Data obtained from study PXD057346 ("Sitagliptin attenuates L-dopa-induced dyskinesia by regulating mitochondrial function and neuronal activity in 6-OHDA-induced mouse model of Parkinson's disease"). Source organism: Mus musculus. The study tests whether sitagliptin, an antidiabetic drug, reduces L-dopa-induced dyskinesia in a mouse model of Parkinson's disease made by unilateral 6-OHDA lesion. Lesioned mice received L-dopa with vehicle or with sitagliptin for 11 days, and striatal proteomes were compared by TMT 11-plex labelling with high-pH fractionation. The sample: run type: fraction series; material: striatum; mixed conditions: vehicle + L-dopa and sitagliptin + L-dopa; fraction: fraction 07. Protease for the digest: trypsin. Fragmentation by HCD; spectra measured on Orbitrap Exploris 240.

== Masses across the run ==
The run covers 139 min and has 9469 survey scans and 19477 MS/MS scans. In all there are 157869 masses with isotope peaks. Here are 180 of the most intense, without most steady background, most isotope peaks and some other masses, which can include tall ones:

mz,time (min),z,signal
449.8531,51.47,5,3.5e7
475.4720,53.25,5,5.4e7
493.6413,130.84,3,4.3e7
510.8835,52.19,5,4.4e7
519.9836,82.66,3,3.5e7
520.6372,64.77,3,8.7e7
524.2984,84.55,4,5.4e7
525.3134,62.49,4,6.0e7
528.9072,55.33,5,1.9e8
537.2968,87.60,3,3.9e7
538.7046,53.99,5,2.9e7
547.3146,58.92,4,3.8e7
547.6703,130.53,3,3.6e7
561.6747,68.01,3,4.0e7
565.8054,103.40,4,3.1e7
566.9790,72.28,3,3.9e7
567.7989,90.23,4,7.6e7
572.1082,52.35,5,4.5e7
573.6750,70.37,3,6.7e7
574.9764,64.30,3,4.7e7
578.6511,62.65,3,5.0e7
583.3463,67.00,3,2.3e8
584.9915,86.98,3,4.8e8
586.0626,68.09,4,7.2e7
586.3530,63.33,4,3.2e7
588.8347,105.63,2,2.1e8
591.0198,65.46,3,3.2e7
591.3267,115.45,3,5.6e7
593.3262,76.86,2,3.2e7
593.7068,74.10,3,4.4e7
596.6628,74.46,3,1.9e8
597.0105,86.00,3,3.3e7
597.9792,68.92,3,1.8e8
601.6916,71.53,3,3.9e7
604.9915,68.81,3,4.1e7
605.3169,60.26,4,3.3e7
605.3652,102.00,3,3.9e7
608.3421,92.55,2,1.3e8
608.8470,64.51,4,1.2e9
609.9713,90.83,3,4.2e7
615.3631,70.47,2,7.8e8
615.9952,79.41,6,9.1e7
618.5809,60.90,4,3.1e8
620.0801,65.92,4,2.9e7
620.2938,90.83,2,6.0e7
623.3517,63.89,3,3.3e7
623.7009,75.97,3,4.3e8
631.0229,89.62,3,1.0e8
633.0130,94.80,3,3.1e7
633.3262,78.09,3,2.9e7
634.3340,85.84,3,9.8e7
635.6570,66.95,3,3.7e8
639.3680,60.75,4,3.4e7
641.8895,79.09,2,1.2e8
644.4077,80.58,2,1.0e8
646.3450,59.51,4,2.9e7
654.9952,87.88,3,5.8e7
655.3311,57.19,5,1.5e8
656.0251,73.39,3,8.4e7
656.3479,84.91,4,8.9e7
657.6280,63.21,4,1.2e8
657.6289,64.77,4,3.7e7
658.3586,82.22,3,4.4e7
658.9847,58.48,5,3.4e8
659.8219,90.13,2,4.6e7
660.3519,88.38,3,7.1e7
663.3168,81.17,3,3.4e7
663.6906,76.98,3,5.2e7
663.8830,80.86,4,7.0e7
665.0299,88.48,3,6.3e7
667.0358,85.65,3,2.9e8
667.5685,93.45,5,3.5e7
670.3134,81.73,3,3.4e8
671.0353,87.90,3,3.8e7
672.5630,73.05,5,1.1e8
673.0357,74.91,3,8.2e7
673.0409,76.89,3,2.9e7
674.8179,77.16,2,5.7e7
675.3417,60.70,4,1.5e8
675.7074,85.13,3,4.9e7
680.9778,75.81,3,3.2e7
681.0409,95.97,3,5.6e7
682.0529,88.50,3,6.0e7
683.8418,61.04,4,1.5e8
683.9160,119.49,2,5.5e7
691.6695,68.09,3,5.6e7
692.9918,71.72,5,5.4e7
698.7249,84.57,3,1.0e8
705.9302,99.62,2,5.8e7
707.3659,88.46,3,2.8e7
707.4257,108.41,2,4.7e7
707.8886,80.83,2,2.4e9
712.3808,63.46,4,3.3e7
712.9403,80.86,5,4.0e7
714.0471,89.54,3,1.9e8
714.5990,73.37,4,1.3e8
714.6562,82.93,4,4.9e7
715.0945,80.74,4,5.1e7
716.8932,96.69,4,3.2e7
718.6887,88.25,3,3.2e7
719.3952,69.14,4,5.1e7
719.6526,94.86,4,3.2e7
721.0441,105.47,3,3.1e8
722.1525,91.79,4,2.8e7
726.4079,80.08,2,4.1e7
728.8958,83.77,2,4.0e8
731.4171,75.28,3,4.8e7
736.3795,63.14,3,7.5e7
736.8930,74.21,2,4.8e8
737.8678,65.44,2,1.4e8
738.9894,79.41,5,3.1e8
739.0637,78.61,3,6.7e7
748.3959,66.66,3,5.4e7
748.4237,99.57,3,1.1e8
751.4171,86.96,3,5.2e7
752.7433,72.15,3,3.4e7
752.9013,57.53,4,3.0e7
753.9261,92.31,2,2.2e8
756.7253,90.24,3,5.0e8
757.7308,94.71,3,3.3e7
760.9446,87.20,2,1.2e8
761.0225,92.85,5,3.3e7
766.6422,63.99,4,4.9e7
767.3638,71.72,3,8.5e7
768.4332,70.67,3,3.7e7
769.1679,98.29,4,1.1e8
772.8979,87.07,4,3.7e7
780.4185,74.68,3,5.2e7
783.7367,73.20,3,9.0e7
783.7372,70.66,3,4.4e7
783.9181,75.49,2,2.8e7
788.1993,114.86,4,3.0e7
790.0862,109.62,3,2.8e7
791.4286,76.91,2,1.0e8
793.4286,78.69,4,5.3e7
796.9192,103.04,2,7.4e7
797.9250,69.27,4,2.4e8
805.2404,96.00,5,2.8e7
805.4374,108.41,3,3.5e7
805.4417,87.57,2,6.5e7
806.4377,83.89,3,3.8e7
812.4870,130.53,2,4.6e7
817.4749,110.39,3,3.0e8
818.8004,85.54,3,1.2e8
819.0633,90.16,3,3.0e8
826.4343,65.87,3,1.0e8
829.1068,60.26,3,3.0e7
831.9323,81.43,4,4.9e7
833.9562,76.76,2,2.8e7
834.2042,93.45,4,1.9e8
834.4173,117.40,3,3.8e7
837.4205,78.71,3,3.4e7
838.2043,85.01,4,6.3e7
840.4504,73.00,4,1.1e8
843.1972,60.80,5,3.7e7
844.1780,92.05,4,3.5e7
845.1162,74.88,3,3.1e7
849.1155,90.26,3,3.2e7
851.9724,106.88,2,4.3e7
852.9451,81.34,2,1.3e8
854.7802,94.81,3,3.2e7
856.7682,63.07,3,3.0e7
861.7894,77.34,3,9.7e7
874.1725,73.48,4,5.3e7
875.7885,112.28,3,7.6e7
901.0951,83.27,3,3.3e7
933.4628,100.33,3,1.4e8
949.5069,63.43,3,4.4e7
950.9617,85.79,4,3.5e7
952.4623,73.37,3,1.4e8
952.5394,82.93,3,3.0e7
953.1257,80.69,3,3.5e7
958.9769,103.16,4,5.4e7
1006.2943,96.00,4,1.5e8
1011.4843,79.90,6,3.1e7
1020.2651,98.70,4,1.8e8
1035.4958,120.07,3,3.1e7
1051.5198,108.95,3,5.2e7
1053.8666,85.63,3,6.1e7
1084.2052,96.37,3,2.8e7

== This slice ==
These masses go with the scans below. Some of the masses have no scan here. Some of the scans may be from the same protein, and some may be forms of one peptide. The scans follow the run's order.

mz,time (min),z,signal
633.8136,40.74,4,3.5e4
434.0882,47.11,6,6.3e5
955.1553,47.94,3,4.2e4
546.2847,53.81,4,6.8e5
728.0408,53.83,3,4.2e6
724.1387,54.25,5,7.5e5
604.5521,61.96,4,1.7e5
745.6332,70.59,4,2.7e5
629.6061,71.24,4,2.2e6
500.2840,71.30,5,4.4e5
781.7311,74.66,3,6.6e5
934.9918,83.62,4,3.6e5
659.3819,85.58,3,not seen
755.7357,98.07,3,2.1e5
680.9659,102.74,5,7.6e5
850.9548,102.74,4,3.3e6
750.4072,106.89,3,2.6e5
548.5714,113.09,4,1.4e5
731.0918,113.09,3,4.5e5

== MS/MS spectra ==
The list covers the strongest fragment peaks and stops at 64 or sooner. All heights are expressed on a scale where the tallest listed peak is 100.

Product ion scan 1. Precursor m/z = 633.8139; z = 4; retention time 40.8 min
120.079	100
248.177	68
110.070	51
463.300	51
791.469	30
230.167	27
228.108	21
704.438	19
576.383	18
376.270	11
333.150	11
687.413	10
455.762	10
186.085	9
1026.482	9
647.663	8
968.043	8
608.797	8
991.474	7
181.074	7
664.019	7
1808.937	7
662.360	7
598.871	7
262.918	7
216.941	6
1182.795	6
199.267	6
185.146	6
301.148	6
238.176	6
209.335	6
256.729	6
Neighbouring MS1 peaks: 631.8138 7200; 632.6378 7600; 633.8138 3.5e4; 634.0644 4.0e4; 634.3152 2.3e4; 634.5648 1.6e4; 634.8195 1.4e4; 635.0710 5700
Fragment matches: y1 376.270, y2 463.300, y3 576.383, y4 704.438, y5 791.469, y4-NH3 687.413, y6-H2O²⁺ 455.762, internal GQ 186.085, immonium H 110.070, immonium F 120.079, whole tag 230.167
Top candidate: [TMT6plex]-FGQM[Oxidation]LGSNM[Oxidation]TEFHSQISK[TMT6plex]
Confidence: 0.90
Source protein: Cytoplasmic dynein 1 heavy chain 1 (Dync1h1, Q9JHU4)

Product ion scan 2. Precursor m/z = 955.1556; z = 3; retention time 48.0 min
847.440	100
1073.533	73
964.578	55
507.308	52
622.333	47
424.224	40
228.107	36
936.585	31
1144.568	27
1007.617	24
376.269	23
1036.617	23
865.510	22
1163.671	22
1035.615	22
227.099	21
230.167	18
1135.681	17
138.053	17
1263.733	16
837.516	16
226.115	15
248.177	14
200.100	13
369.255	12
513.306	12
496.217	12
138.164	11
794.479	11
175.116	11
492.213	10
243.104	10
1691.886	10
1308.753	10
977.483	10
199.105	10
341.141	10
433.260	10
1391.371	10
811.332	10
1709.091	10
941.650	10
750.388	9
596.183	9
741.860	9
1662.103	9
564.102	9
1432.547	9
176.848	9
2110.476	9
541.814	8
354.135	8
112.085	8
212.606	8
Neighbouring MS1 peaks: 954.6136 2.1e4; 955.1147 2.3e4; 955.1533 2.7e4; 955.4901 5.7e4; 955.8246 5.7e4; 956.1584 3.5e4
Fragment matches: y1 376.269, y2 507.308, y3 622.333, y4 750.388, y5 847.440, y5²⁺ 424.224, y7 1073.533, y8 1144.568, b3 369.255, b7 794.479, b8 865.510, b8²⁺ 433.260, b9 964.578, b10 1035.615, b11 1163.671, a8 837.516, a9 936.585, a10 1007.617, a11 1135.681, internal PE-CO 199.105, internal AQ 200.100, internal PQ 226.115, internal PE 227.099, internal QN 243.104, internal PQD 341.141, immonium R-NH3 112.085, whole tag 230.167, b10 isotope 1036.617
Top candidate: VLRPQVTAVAQQNQGEAPEPQDMK[TMT6plex]
Confidence: 0.99
Source protein: Cytoplasmic dynein 1 heavy chain 1 (Dync1h1, Q9JHU4)

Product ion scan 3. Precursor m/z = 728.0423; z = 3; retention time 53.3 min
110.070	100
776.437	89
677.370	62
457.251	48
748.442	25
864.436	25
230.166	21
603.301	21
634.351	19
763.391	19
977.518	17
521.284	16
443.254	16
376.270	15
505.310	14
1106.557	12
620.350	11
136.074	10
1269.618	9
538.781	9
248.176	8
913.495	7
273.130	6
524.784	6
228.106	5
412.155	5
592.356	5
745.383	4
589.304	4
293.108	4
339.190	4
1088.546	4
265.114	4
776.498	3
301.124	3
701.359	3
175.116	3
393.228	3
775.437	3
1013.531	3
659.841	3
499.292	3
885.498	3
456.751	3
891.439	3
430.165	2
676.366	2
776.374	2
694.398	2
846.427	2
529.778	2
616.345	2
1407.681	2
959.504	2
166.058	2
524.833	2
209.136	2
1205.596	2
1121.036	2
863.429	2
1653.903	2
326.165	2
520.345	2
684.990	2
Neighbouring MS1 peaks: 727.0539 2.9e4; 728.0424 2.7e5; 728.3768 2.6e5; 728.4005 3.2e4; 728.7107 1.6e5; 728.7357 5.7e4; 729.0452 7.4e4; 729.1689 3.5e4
Fragment matches: y1 376.270, y2 505.310, y3 634.351, y4 763.391, y5 864.436, y6 977.518, y7 1106.557, y8 1269.618, b1 393.228, b2 521.284, b3 620.350, b4 677.370, b5 776.437, b6 913.495, b6²⁺ 457.251, b7²⁺ 538.781, b8 1205.596, b8²⁺ 603.301, b9²⁺ 659.841, y3-H2O 616.345, y4-H2O 745.383, y5-H2O 846.427, y6-H2O 959.504, y7-H2O 1088.546, b7-H2O²⁺ 529.778, b10-H2O²⁺ 701.359, a3 592.356, a5 748.442, a6 885.498, internal YE-CO 265.114, internal HY-CO 273.130, internal YE 293.108, internal HY 301.124, internal HYE-H2O 412.155, internal HYE 430.165, immonium H 110.070, immonium Y 136.074, whole tag 230.166
Top candidate: [TMT6plex]-YQVGVHYELTEEEK[TMT6plex]
Confidence: 0.99
Source protein: Cytoplasmic dynein 1 heavy chain 1 (Dync1h1, Q9JHU4)

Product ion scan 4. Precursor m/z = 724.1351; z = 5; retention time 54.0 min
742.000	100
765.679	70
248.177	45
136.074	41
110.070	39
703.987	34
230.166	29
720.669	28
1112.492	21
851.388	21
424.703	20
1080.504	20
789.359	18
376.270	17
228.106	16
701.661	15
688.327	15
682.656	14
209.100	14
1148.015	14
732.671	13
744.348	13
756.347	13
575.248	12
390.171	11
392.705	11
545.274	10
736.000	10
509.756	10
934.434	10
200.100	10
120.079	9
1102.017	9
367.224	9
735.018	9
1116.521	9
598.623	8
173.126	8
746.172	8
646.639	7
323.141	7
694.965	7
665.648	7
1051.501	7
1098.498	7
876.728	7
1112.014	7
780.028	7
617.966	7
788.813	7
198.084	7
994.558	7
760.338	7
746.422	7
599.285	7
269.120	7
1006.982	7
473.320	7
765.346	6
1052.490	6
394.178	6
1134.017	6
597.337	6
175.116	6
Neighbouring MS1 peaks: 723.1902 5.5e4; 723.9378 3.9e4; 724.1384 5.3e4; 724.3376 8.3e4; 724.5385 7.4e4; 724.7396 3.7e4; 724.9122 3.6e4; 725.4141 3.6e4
Fragment matches: none made
Top candidate: unidentified

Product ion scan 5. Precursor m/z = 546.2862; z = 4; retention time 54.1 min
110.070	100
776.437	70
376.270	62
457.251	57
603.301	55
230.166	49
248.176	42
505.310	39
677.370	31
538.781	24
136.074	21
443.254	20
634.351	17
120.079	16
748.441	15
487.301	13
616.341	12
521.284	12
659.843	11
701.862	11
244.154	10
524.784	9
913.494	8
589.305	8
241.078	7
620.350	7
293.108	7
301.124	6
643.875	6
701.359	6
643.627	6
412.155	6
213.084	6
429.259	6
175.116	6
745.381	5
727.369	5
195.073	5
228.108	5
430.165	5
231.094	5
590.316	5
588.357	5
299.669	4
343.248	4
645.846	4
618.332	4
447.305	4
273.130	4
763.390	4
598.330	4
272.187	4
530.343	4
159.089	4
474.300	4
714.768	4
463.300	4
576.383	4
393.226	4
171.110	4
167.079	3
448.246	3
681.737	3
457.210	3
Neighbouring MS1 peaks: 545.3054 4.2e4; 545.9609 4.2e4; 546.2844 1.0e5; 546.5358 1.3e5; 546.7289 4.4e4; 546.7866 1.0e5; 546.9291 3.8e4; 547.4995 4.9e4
The same neutral mass as scan 3, in a different charge state. The peaks in common include scan 3's b6²⁺, b7²⁺, b8²⁺, b9²⁺, y1, y2, y3 and y4.
Fragment matches: y1 376.270, y2 505.310, y3 634.351, y4 763.390, b1 393.226, b2 521.284, b3 620.350, b4 677.370, b5 776.437, b6 913.494, b6²⁺ 457.251, b7²⁺ 538.781, b8²⁺ 603.301, b9²⁺ 659.843, y2-H2O 487.301, y2-H2O²⁺ 244.154, y3-H2O 616.341, y4-H2O 745.381, b6-H2O²⁺ 448.246, b10-H2O²⁺ 701.359, a5 748.441, internal TE-H2O 213.084, internal TE 231.094, internal HY-CO 273.130, internal YE 293.108, internal HY 301.124, internal HYE-H2O 412.155, internal HYE 430.165, internal GVHY 457.210, immonium H 110.070, immonium Y 136.074, whole tag 230.166
Top candidate: [TMT6plex]-YQVGVHYELTEEEK[TMT6plex]
Confidence: 0.99
Source protein: Cytoplasmic dynein 1 heavy chain 1 (Dync1h1, Q9JHU4)

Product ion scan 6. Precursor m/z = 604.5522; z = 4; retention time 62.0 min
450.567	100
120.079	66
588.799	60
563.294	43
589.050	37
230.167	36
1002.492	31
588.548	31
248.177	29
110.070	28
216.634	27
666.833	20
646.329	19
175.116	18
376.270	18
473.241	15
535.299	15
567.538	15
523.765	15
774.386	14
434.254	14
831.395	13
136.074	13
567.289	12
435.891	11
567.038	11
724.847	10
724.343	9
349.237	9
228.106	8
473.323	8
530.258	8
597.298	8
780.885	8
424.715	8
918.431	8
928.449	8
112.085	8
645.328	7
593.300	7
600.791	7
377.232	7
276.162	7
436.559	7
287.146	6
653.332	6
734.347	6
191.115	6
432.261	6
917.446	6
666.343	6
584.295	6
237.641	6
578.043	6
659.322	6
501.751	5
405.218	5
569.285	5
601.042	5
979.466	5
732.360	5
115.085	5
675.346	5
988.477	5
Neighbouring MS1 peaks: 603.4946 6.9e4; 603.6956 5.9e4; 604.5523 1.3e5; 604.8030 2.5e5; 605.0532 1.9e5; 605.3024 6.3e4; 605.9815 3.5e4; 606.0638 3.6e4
Fragment matches: y1 175.116, y2 276.162, y3 432.261, y3²⁺ 216.634, y7²⁺ 424.715, y8²⁺ 473.241, y9²⁺ 523.765, y11²⁺ 675.346, y11³⁺ 450.567, y14³⁺ 569.285, b1 377.232, b2 434.254, b3 563.294, y4-NH3 530.258, y6-NH3 734.347, y7-NH3 831.395, y8-NH3 928.449, y10-NH3²⁺ 593.300, y11-H2O²⁺ 666.343, y11-NH3²⁺ 666.833, y12-NH3²⁺ 724.343, y13-NH3²⁺ 780.885, y15-NH3²⁺ 918.431, b4-CH4SO 646.329, b5-CH4SO 774.386, b7-CH4SO 1002.492, a1 349.237, a3 535.299, prec-CH4SO⁴⁺ 588.548, internal FRT 405.218, immonium R-NH3 112.085, immonium F 120.079, whole tag 230.167, prec-CH4SO⁴⁺ isotope 588.799, prec-CH4SO⁴⁺ 2nd isotope 589.050, y12-NH3²⁺ isotope 724.847
Top candidate: [TMT6plex]-FGEM[Oxidation]QLDFRTPPGFDRTR
Confidence: 0.99
Source protein: Dolichyl-diphosphooligosaccharide--protein glycosyltransferase subunit STT3B (Stt3b, Q3TDQ1)

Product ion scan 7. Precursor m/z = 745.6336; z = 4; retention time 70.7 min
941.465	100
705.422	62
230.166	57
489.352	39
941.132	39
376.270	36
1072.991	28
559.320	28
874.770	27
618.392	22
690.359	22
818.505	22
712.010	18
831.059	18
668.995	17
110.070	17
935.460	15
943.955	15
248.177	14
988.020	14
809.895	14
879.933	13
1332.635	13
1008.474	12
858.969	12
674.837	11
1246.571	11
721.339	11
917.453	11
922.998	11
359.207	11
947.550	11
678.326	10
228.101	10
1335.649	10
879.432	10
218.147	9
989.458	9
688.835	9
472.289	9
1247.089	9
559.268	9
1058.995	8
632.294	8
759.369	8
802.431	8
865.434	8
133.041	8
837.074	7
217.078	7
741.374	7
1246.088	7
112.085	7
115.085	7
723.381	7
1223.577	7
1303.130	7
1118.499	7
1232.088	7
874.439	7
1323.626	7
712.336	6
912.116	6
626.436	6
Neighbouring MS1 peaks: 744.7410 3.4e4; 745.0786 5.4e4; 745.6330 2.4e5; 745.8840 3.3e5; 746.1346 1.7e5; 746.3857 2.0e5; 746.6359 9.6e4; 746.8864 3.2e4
Fragment matches: y1 376.270, y2 489.352, y3 618.392, y4 705.422, y5 818.505, y6 947.550, y11²⁺ 802.431, y12²⁺ 858.969, y13²⁺ 922.998, y19³⁺ 874.439, b1 359.207, b2 472.289, b3 559.320, b4 690.359, b8²⁺ 632.294, b9²⁺ 688.835, b11²⁺ 809.895, b14³⁺ 678.326, b15³⁺ 721.339, b18²⁺ 1246.088, b18³⁺ 831.059, b6-NH3 989.458, b7-NH3 1118.499, b12-NH3²⁺ 879.432, b13-NH3²⁺ 943.955, b14-NH3²⁺ 1008.474, b15-NH3²⁺ 1072.991, prec-NH3⁴⁺ 741.374, internal SE 217.078, immonium R-NH3 112.085, immonium C(cam) 133.041, whole tag 230.166, b12-NH3²⁺ isotope 879.933
Top candidate: [TMT6plex]-ELSMC[Carbamidomethyl]REQLLEREEEISELK[TMT6plex]
Confidence: 0.99
Source protein: Liprin-alpha 4 (Ppfia4, B8QI36)

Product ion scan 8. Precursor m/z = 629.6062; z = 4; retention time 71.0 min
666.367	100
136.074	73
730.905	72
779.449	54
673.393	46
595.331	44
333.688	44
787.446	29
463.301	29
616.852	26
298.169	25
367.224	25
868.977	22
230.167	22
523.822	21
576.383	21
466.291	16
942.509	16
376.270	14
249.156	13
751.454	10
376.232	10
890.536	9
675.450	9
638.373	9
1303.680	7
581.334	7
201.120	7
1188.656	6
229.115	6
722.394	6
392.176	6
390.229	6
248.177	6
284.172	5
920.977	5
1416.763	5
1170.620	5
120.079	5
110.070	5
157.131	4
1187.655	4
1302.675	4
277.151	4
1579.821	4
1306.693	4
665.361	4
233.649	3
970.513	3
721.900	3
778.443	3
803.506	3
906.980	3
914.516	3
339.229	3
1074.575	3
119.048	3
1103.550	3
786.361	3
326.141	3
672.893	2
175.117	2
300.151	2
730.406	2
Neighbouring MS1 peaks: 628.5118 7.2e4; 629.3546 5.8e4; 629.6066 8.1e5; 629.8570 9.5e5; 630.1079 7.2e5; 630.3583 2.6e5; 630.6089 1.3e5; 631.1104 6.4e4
Fragment matches: y1 376.270, y2 463.301, y3 576.383, y4 675.450, y5 803.506, y6 890.536, y7²⁺ 523.822, y8²⁺ 581.334, y9²⁺ 616.852, y10²⁺ 673.393, y11²⁺ 730.905, y12²⁺ 787.446, y13²⁺ 868.977, b1 367.224, b2 466.291, b2²⁺ 233.649, b3 595.331, b3²⁺ 298.169, b4 666.367, b4²⁺ 333.688, b5 779.449, b5²⁺ 390.229, b6 942.509, b8 1170.620, b14²⁺ 920.977, b15²⁺ 970.513, y11-H2O²⁺ 721.900, y11-NH3²⁺ 722.394, y12-H2O²⁺ 778.443, a1 339.229, a4 638.373, a5 751.454, a6 914.516, internal LS 201.120, internal VE 229.115, internal IY-CO 249.156, internal IY 277.151, internal VEA 300.151, internal YID 392.176, immonium H 110.070, immonium Y 136.074, whole tag 230.167
Top candidate: [TMT6plex]-HVEAIYIDIADRSQVLSK[TMT6plex]
Confidence: 0.99
Source protein: Phosphatidylinositol transfer protein alpha isoform (Pitpna, P53810)

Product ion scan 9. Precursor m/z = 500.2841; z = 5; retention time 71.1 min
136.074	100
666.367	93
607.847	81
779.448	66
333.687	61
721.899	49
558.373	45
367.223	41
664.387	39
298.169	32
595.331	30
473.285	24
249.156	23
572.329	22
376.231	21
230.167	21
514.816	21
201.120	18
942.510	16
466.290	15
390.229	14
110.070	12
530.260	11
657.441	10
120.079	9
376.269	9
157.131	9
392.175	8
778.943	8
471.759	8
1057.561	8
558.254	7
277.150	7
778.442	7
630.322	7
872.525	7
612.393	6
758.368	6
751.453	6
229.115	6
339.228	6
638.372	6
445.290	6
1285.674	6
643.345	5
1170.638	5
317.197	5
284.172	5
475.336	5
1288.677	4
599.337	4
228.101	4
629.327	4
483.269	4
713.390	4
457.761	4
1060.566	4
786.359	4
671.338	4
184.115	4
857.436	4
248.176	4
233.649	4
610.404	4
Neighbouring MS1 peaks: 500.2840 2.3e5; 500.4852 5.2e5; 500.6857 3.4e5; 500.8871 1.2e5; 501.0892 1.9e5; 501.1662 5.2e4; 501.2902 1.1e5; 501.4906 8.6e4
Against scan 8, this peptide measures about 18.01 Da lighter. Shared peaks include scan 8's b3, b3²⁺, b4, b4²⁺, b5, b5²⁺, b6 and y1. Shifted by that mass, divided by the ion's charge: that scan's y2 to 445.290, y3 to 558.373, y4 to 657.441, y6 to 872.525, y7²⁺ to 514.816.
Fragment matches: y1 376.269, y2 445.290, y3 558.373, y4 657.441, y6 872.525, y7²⁺ 514.816, y8²⁺ 572.329, y9²⁺ 607.847, y10²⁺ 664.387, y11²⁺ 721.899, y12²⁺ 778.442, b1 367.223, b1²⁺ 184.115, b2 466.290, b2²⁺ 233.649, b3 595.331, b3²⁺ 298.169, b4 666.367, b4²⁺ 333.687, b5 779.448, b5²⁺ 390.229, b6 942.510, b6²⁺ 471.759, y9-NH3²⁺ 599.337, y11-NH3²⁺ 713.390, a1 339.228, a4 638.372, a5 751.453, internal VE-CO 201.120, internal VE 229.115, internal IY-CO 249.156, internal IY 277.150, internal YID 392.175, immonium H 110.070, immonium Y 136.074, whole tag 230.167, y12²⁺ isotope 778.943
Top candidate: [TMT6plex]-HVEAIYIDIADRSQVLS[Dehydrated]K[TMT6plex]
Confidence: 0.90
Source protein: Phosphatidylinositol transfer protein alpha isoform (Pitpna, P53810)

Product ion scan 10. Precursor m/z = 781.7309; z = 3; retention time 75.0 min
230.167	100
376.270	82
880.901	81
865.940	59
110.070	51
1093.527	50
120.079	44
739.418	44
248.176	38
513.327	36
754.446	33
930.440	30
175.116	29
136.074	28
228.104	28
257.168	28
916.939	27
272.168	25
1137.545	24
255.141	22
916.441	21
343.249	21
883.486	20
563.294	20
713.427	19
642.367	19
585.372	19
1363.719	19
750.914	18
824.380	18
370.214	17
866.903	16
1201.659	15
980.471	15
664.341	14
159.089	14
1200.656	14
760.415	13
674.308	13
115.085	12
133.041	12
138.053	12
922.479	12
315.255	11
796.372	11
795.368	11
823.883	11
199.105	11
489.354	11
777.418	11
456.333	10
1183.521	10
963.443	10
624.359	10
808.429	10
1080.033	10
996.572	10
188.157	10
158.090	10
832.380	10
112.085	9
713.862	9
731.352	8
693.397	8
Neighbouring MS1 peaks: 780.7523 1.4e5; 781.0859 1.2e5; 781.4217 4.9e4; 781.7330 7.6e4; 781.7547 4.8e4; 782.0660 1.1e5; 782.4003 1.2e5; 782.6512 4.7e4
Fragment matches: y1 175.116, y2 272.168, y7 754.446, y8 883.486, y9 996.572, y11 1200.656, y12 1363.719, y13²⁺ 760.415, b3 563.294, b4 664.341, b6 980.471, b9²⁺ 674.308, b11²⁺ 795.368, b12²⁺ 823.883, b13²⁺ 880.901, b14²⁺ 930.440, y1-NH3 158.090, y2-NH3 255.141, b6-NH3 963.443, b8-NH3 1183.521, immonium R-NH3 112.085, immonium F 120.079, immonium C(cam) 133.041, immonium Y 136.074, whole tag 230.167, b12²⁺ isotope 824.380, y11 isotope 1201.659
Top candidate: [TMT6plex]-GFETC[Carbamidomethyl]RYGFIEGNVVIPR
Confidence: 0.99
Source protein: CD44 antigen (Cd44, P15379)

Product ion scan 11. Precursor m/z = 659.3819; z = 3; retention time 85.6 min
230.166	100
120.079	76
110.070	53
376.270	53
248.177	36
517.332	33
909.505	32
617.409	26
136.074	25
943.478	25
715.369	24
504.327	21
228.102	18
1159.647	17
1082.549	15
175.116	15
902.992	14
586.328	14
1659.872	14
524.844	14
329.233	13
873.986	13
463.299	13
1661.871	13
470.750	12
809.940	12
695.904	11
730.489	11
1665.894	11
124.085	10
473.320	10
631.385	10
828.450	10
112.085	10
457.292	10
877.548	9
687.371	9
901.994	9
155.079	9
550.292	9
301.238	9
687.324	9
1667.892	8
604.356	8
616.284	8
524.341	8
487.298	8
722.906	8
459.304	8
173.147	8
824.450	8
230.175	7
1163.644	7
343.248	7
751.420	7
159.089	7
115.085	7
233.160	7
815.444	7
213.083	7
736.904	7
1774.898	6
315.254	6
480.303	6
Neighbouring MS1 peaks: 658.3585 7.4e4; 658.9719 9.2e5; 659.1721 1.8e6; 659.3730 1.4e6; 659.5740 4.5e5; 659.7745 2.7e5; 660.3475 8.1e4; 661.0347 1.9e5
Fragment matches: y1 376.270, y2 504.327, y3 617.409, y4 730.489, y5 877.548, y6²⁺ 517.332, y8²⁺ 631.385, y9²⁺ 695.904, y11²⁺ 824.450, b1 329.233, b2 457.292, b3 586.328, b4 715.369, b5 828.450, b6 943.478, b7²⁺ 550.292, b10²⁺ 736.904, y2-NH3 487.298, y10-H2O²⁺ 751.420, y11-H2O²⁺ 815.444, b7-NH3 1082.549, a1 301.238, a4 687.371, immonium R-NH3 112.085, immonium F 120.079, whole tag 230.166
Top candidate: [TMT6plex]-VQEELDRFLLQK[TMT6plex]
Confidence: 0.99
Source protein: R3H and coiled-coil domain-containing protein 1 (R3hcc1, Q8BSI6)

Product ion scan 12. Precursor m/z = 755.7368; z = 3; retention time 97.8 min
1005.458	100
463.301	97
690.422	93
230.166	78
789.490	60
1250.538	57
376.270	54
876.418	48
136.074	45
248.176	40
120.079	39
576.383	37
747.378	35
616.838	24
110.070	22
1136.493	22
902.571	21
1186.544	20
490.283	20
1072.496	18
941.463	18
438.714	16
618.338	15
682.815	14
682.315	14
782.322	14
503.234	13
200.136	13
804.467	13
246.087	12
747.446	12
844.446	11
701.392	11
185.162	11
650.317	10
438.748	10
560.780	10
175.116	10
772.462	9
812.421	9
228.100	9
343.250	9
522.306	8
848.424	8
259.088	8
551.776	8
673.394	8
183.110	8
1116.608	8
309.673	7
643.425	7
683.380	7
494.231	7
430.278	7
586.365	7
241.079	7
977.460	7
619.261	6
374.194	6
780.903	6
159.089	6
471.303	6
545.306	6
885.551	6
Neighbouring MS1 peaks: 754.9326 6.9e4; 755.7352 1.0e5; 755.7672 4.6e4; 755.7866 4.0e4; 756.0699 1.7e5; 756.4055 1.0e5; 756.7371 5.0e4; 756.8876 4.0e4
Fragment matches: y1 376.270, y2 463.301, y3 576.383, y4 690.422, y5 789.490, y6 902.571, b1 343.250, b2 490.283, b3 618.338, b4 747.378, b5 876.418, b6 1005.458, b7 1136.493, b8 1250.538, y4-NH3 673.394, y5-NH3 772.462, y6-NH3 885.551, b4-CH4SO 683.380, b5-CH4SO 812.421, b6-CH4SO 941.463, b7-CH4SO 1072.496, b8-CH4SO 1186.544, a5 848.424, a6 977.460, internal EE-H2O 241.079, internal MN 246.087, internal EE 259.088, whole tag 230.166
Top candidate: [TMT6plex]-LM[Oxidation]QEEEMNILVNLSK[TMT6plex]
Confidence: 0.99
Source protein: Dual specificity calcium/calmodulin-dependent 3',5'-cyclic nucleotide phosphodiesterase 1A (Pde1a, Q61481)

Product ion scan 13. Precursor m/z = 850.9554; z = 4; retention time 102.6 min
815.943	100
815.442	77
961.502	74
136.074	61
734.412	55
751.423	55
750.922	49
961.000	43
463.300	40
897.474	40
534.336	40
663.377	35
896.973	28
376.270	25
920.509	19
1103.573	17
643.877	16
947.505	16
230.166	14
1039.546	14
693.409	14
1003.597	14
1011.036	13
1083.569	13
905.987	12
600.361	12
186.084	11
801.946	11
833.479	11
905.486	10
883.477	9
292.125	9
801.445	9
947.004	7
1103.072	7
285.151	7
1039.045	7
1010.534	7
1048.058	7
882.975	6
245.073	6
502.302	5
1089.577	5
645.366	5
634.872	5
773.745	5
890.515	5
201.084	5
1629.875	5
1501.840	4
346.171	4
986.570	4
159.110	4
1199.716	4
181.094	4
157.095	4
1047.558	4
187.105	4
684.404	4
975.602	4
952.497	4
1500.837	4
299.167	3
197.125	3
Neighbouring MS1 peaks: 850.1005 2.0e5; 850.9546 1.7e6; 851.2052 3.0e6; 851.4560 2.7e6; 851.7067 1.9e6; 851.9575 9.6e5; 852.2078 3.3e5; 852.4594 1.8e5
Fragment matches: y1 376.270, y2 463.300, y3 534.336, y4 663.377, y5 734.412, y6 833.479, y7 920.509, y8 1083.569, b5 890.515, b6 1003.597, b6²⁺ 502.302, b8 1199.716, b8²⁺ 600.361, b9²⁺ 643.877, b10²⁺ 693.409, b11 1500.837, b11²⁺ 750.922, b12 1629.875, b12²⁺ 815.442, b13²⁺ 896.973, b14²⁺ 961.000, b15²⁺ 1010.534, b16²⁺ 1039.045, b17²⁺ 1103.072, y4-H2O 645.366, b6-NH3 986.570, b9-H2O²⁺ 634.872, b10-H2O²⁺ 684.404, a6 975.602, internal VG 157.095, internal VS-CO 159.110, internal GQ 186.084, internal VS 187.105, internal PV 197.125, internal AE 201.084, internal DE 245.073, internal QVG 285.151, internal YQ 292.125, internal GQL 299.167, immonium Y 136.074, whole tag 230.166, b11²⁺ isotope 751.423, b12²⁺ isotope 815.943, b13²⁺ isotope 897.474, b14²⁺ isotope 961.502, b15²⁺ isotope 1011.036, b16²⁺ isotope 1039.546, b17²⁺ isotope 1103.573, b11 isotope 1501.840
Top candidate: [TMT6plex]-EYRVILPVSVDEYQVGQLYSVAEASK[TMT6plex]
Confidence: 0.99
Source protein: Phosphatidylinositol transfer protein alpha isoform (Pitpna, P53810)

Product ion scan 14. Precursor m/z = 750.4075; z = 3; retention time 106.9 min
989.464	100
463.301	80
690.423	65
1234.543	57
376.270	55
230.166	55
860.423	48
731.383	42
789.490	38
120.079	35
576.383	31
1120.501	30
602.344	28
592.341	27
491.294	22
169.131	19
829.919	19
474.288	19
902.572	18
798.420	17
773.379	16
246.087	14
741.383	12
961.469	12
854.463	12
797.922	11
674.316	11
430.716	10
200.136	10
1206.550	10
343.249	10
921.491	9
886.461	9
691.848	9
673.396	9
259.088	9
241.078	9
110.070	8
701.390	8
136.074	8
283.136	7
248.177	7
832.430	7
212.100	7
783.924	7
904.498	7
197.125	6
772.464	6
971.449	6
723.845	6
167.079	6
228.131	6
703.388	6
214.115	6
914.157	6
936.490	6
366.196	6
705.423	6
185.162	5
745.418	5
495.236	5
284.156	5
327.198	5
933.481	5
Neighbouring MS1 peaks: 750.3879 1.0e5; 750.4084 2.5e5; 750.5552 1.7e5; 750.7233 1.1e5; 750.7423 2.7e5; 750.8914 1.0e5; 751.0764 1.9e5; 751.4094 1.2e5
Against scan 12, this peptide measures about 15.99 Da lighter. The peaks in common include scan 12's b1, y1, y2, y3, y4, y5 and y6. Shifted by that mass: that scan's b2 to 474.288, b3 to 602.344, b4 to 731.383, b5 to 860.423, b6 to 989.464.
Fragment matches: y1 376.270, y2 463.301, y3 576.383, y4 690.423, y5 789.490, y6 902.572, b1 343.249, b2 474.288, b3 602.344, b4 731.383, b5 860.423, b6 989.464, b7 1120.501, b8 1234.543, y4-NH3 673.396, y5-NH3 772.464, b6-H2O 971.449, a4 703.388, a5 832.430, a6 961.469, a8 1206.550, internal NI-CO 200.136, internal VN 214.115, internal NI 228.131, internal EE-H2O 241.078, internal MN 246.087, internal EE 259.088, internal LVN 327.198, whole tag 230.166
Top candidate: [TMT6plex]-LMQEEEMNILVNLSK[TMT6plex]
Confidence: 0.99
Source protein: Dual specificity calcium/calmodulin-dependent 3',5'-cyclic nucleotide phosphodiesterase 1A (Pde1a, Q61481)

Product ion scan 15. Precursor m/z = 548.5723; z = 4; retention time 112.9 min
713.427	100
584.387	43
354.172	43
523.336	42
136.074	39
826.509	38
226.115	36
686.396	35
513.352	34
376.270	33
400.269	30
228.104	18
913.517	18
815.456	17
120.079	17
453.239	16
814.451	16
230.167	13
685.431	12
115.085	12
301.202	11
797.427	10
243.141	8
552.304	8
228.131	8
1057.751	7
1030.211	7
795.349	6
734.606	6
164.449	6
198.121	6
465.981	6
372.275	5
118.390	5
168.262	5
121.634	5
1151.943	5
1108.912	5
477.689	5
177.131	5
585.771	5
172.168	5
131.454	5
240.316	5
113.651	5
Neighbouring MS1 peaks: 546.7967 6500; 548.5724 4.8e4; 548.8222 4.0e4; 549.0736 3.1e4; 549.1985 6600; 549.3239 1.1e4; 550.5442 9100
Fragment matches: y1 376.270, y2 523.336, y3 686.396, y4 814.451, y5 913.517, b1 301.202, b2 400.269, b3 513.352, b4 584.387, b5 713.427, b6 826.509, y4-NH3 797.427, a2 372.275, a5 685.431, internal PQ-CO 198.121, internal PQ 226.115, internal QV 228.131, internal PQQ 354.172, internal PQQV 453.239, internal PQQVV 552.304, immonium F 120.079, immonium Y 136.074, whole tag 230.167
Top candidate: [TMT6plex]-AVLAELPQQVVQYFK[TMT6plex]
Confidence: 0.99
Source protein: Copine-2 (Cpne2, P59108)

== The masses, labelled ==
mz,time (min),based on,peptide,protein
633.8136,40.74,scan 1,[TMT6plex]-FGQM[Oxidation]LGSNM[Oxidation]TEFHSQISK[TMT6plex],Dync1h1
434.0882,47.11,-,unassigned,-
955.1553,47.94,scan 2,VLRPQVTAVAQQNQGEAPEPQDMK[TMT6plex],Dync1h1
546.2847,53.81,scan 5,[TMT6plex]-YQVGVHYELTEEEK[TMT6plex],Dync1h1
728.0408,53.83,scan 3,[TMT6plex]-YQVGVHYELTEEEK[TMT6plex],Dync1h1
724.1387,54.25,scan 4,unassigned,-
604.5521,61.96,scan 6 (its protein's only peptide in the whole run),[TMT6plex]-FGEM[Oxidation]QLDFRTPPGFDRTR,Stt3b (rests on one peptide)
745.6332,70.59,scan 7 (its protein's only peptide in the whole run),[TMT6plex]-ELSMC[Carbamidomethyl]REQLLEREEEISELK[TMT6plex],Ppfia4 (rests on one peptide)
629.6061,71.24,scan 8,[TMT6plex]-HVEAIYIDIADRSQVLSK[TMT6plex],Pitpna
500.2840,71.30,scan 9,[TMT6plex]-HVEAIYIDIADRSQVLS[Dehydrated]K[TMT6plex],Pitpna
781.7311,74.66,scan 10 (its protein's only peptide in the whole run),[TMT6plex]-GFETC[Carbamidomethyl]RYGFIEGNVVIPR,Cd44 (rests on one peptide)
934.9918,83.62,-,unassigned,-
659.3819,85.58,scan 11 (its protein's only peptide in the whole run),[TMT6plex]-VQEELDRFLLQK[TMT6plex],R3hcc1 (rests on one peptide)
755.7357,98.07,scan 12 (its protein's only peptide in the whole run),[TMT6plex]-LM[Oxidation]QEEEMNILVNLSK[TMT6plex],Pde1a (rests on one peptide)
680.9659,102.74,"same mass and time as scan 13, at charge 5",[TMT6plex]-EYRVILPVSVDEYQVGQLYSVAEASK[TMT6plex],Pitpna
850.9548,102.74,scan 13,[TMT6plex]-EYRVILPVSVDEYQVGQLYSVAEASK[TMT6plex],Pitpna
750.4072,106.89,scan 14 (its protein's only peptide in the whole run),[TMT6plex]-LMQEEEMNILVNLSK[TMT6plex],Pde1a (rests on one peptide)
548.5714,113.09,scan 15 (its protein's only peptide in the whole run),[TMT6plex]-AVLAELPQQVVQYFK[TMT6plex],Cpne2 (rests on one peptide)
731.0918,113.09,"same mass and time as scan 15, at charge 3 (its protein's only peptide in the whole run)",[TMT6plex]-AVLAELPQQVVQYFK[TMT6plex],Cpne2 (rests on one peptide)

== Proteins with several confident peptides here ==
- Scans 1, 2, 3 and 5: 3 peptides of Cytoplasmic dynein 1 heavy chain 1 (Dync1h1, Q9JHU4). These scans cover residues 481-504, 1002-1015 and 1129-1146 of its 4644 residues.
- Scans 8, 9 and 13: 2 peptides of Phosphatidylinositol transfer protein alpha isoform (Pitpna, P53810). These scans cover residues 6-31 and 136-153 of its 271 residues.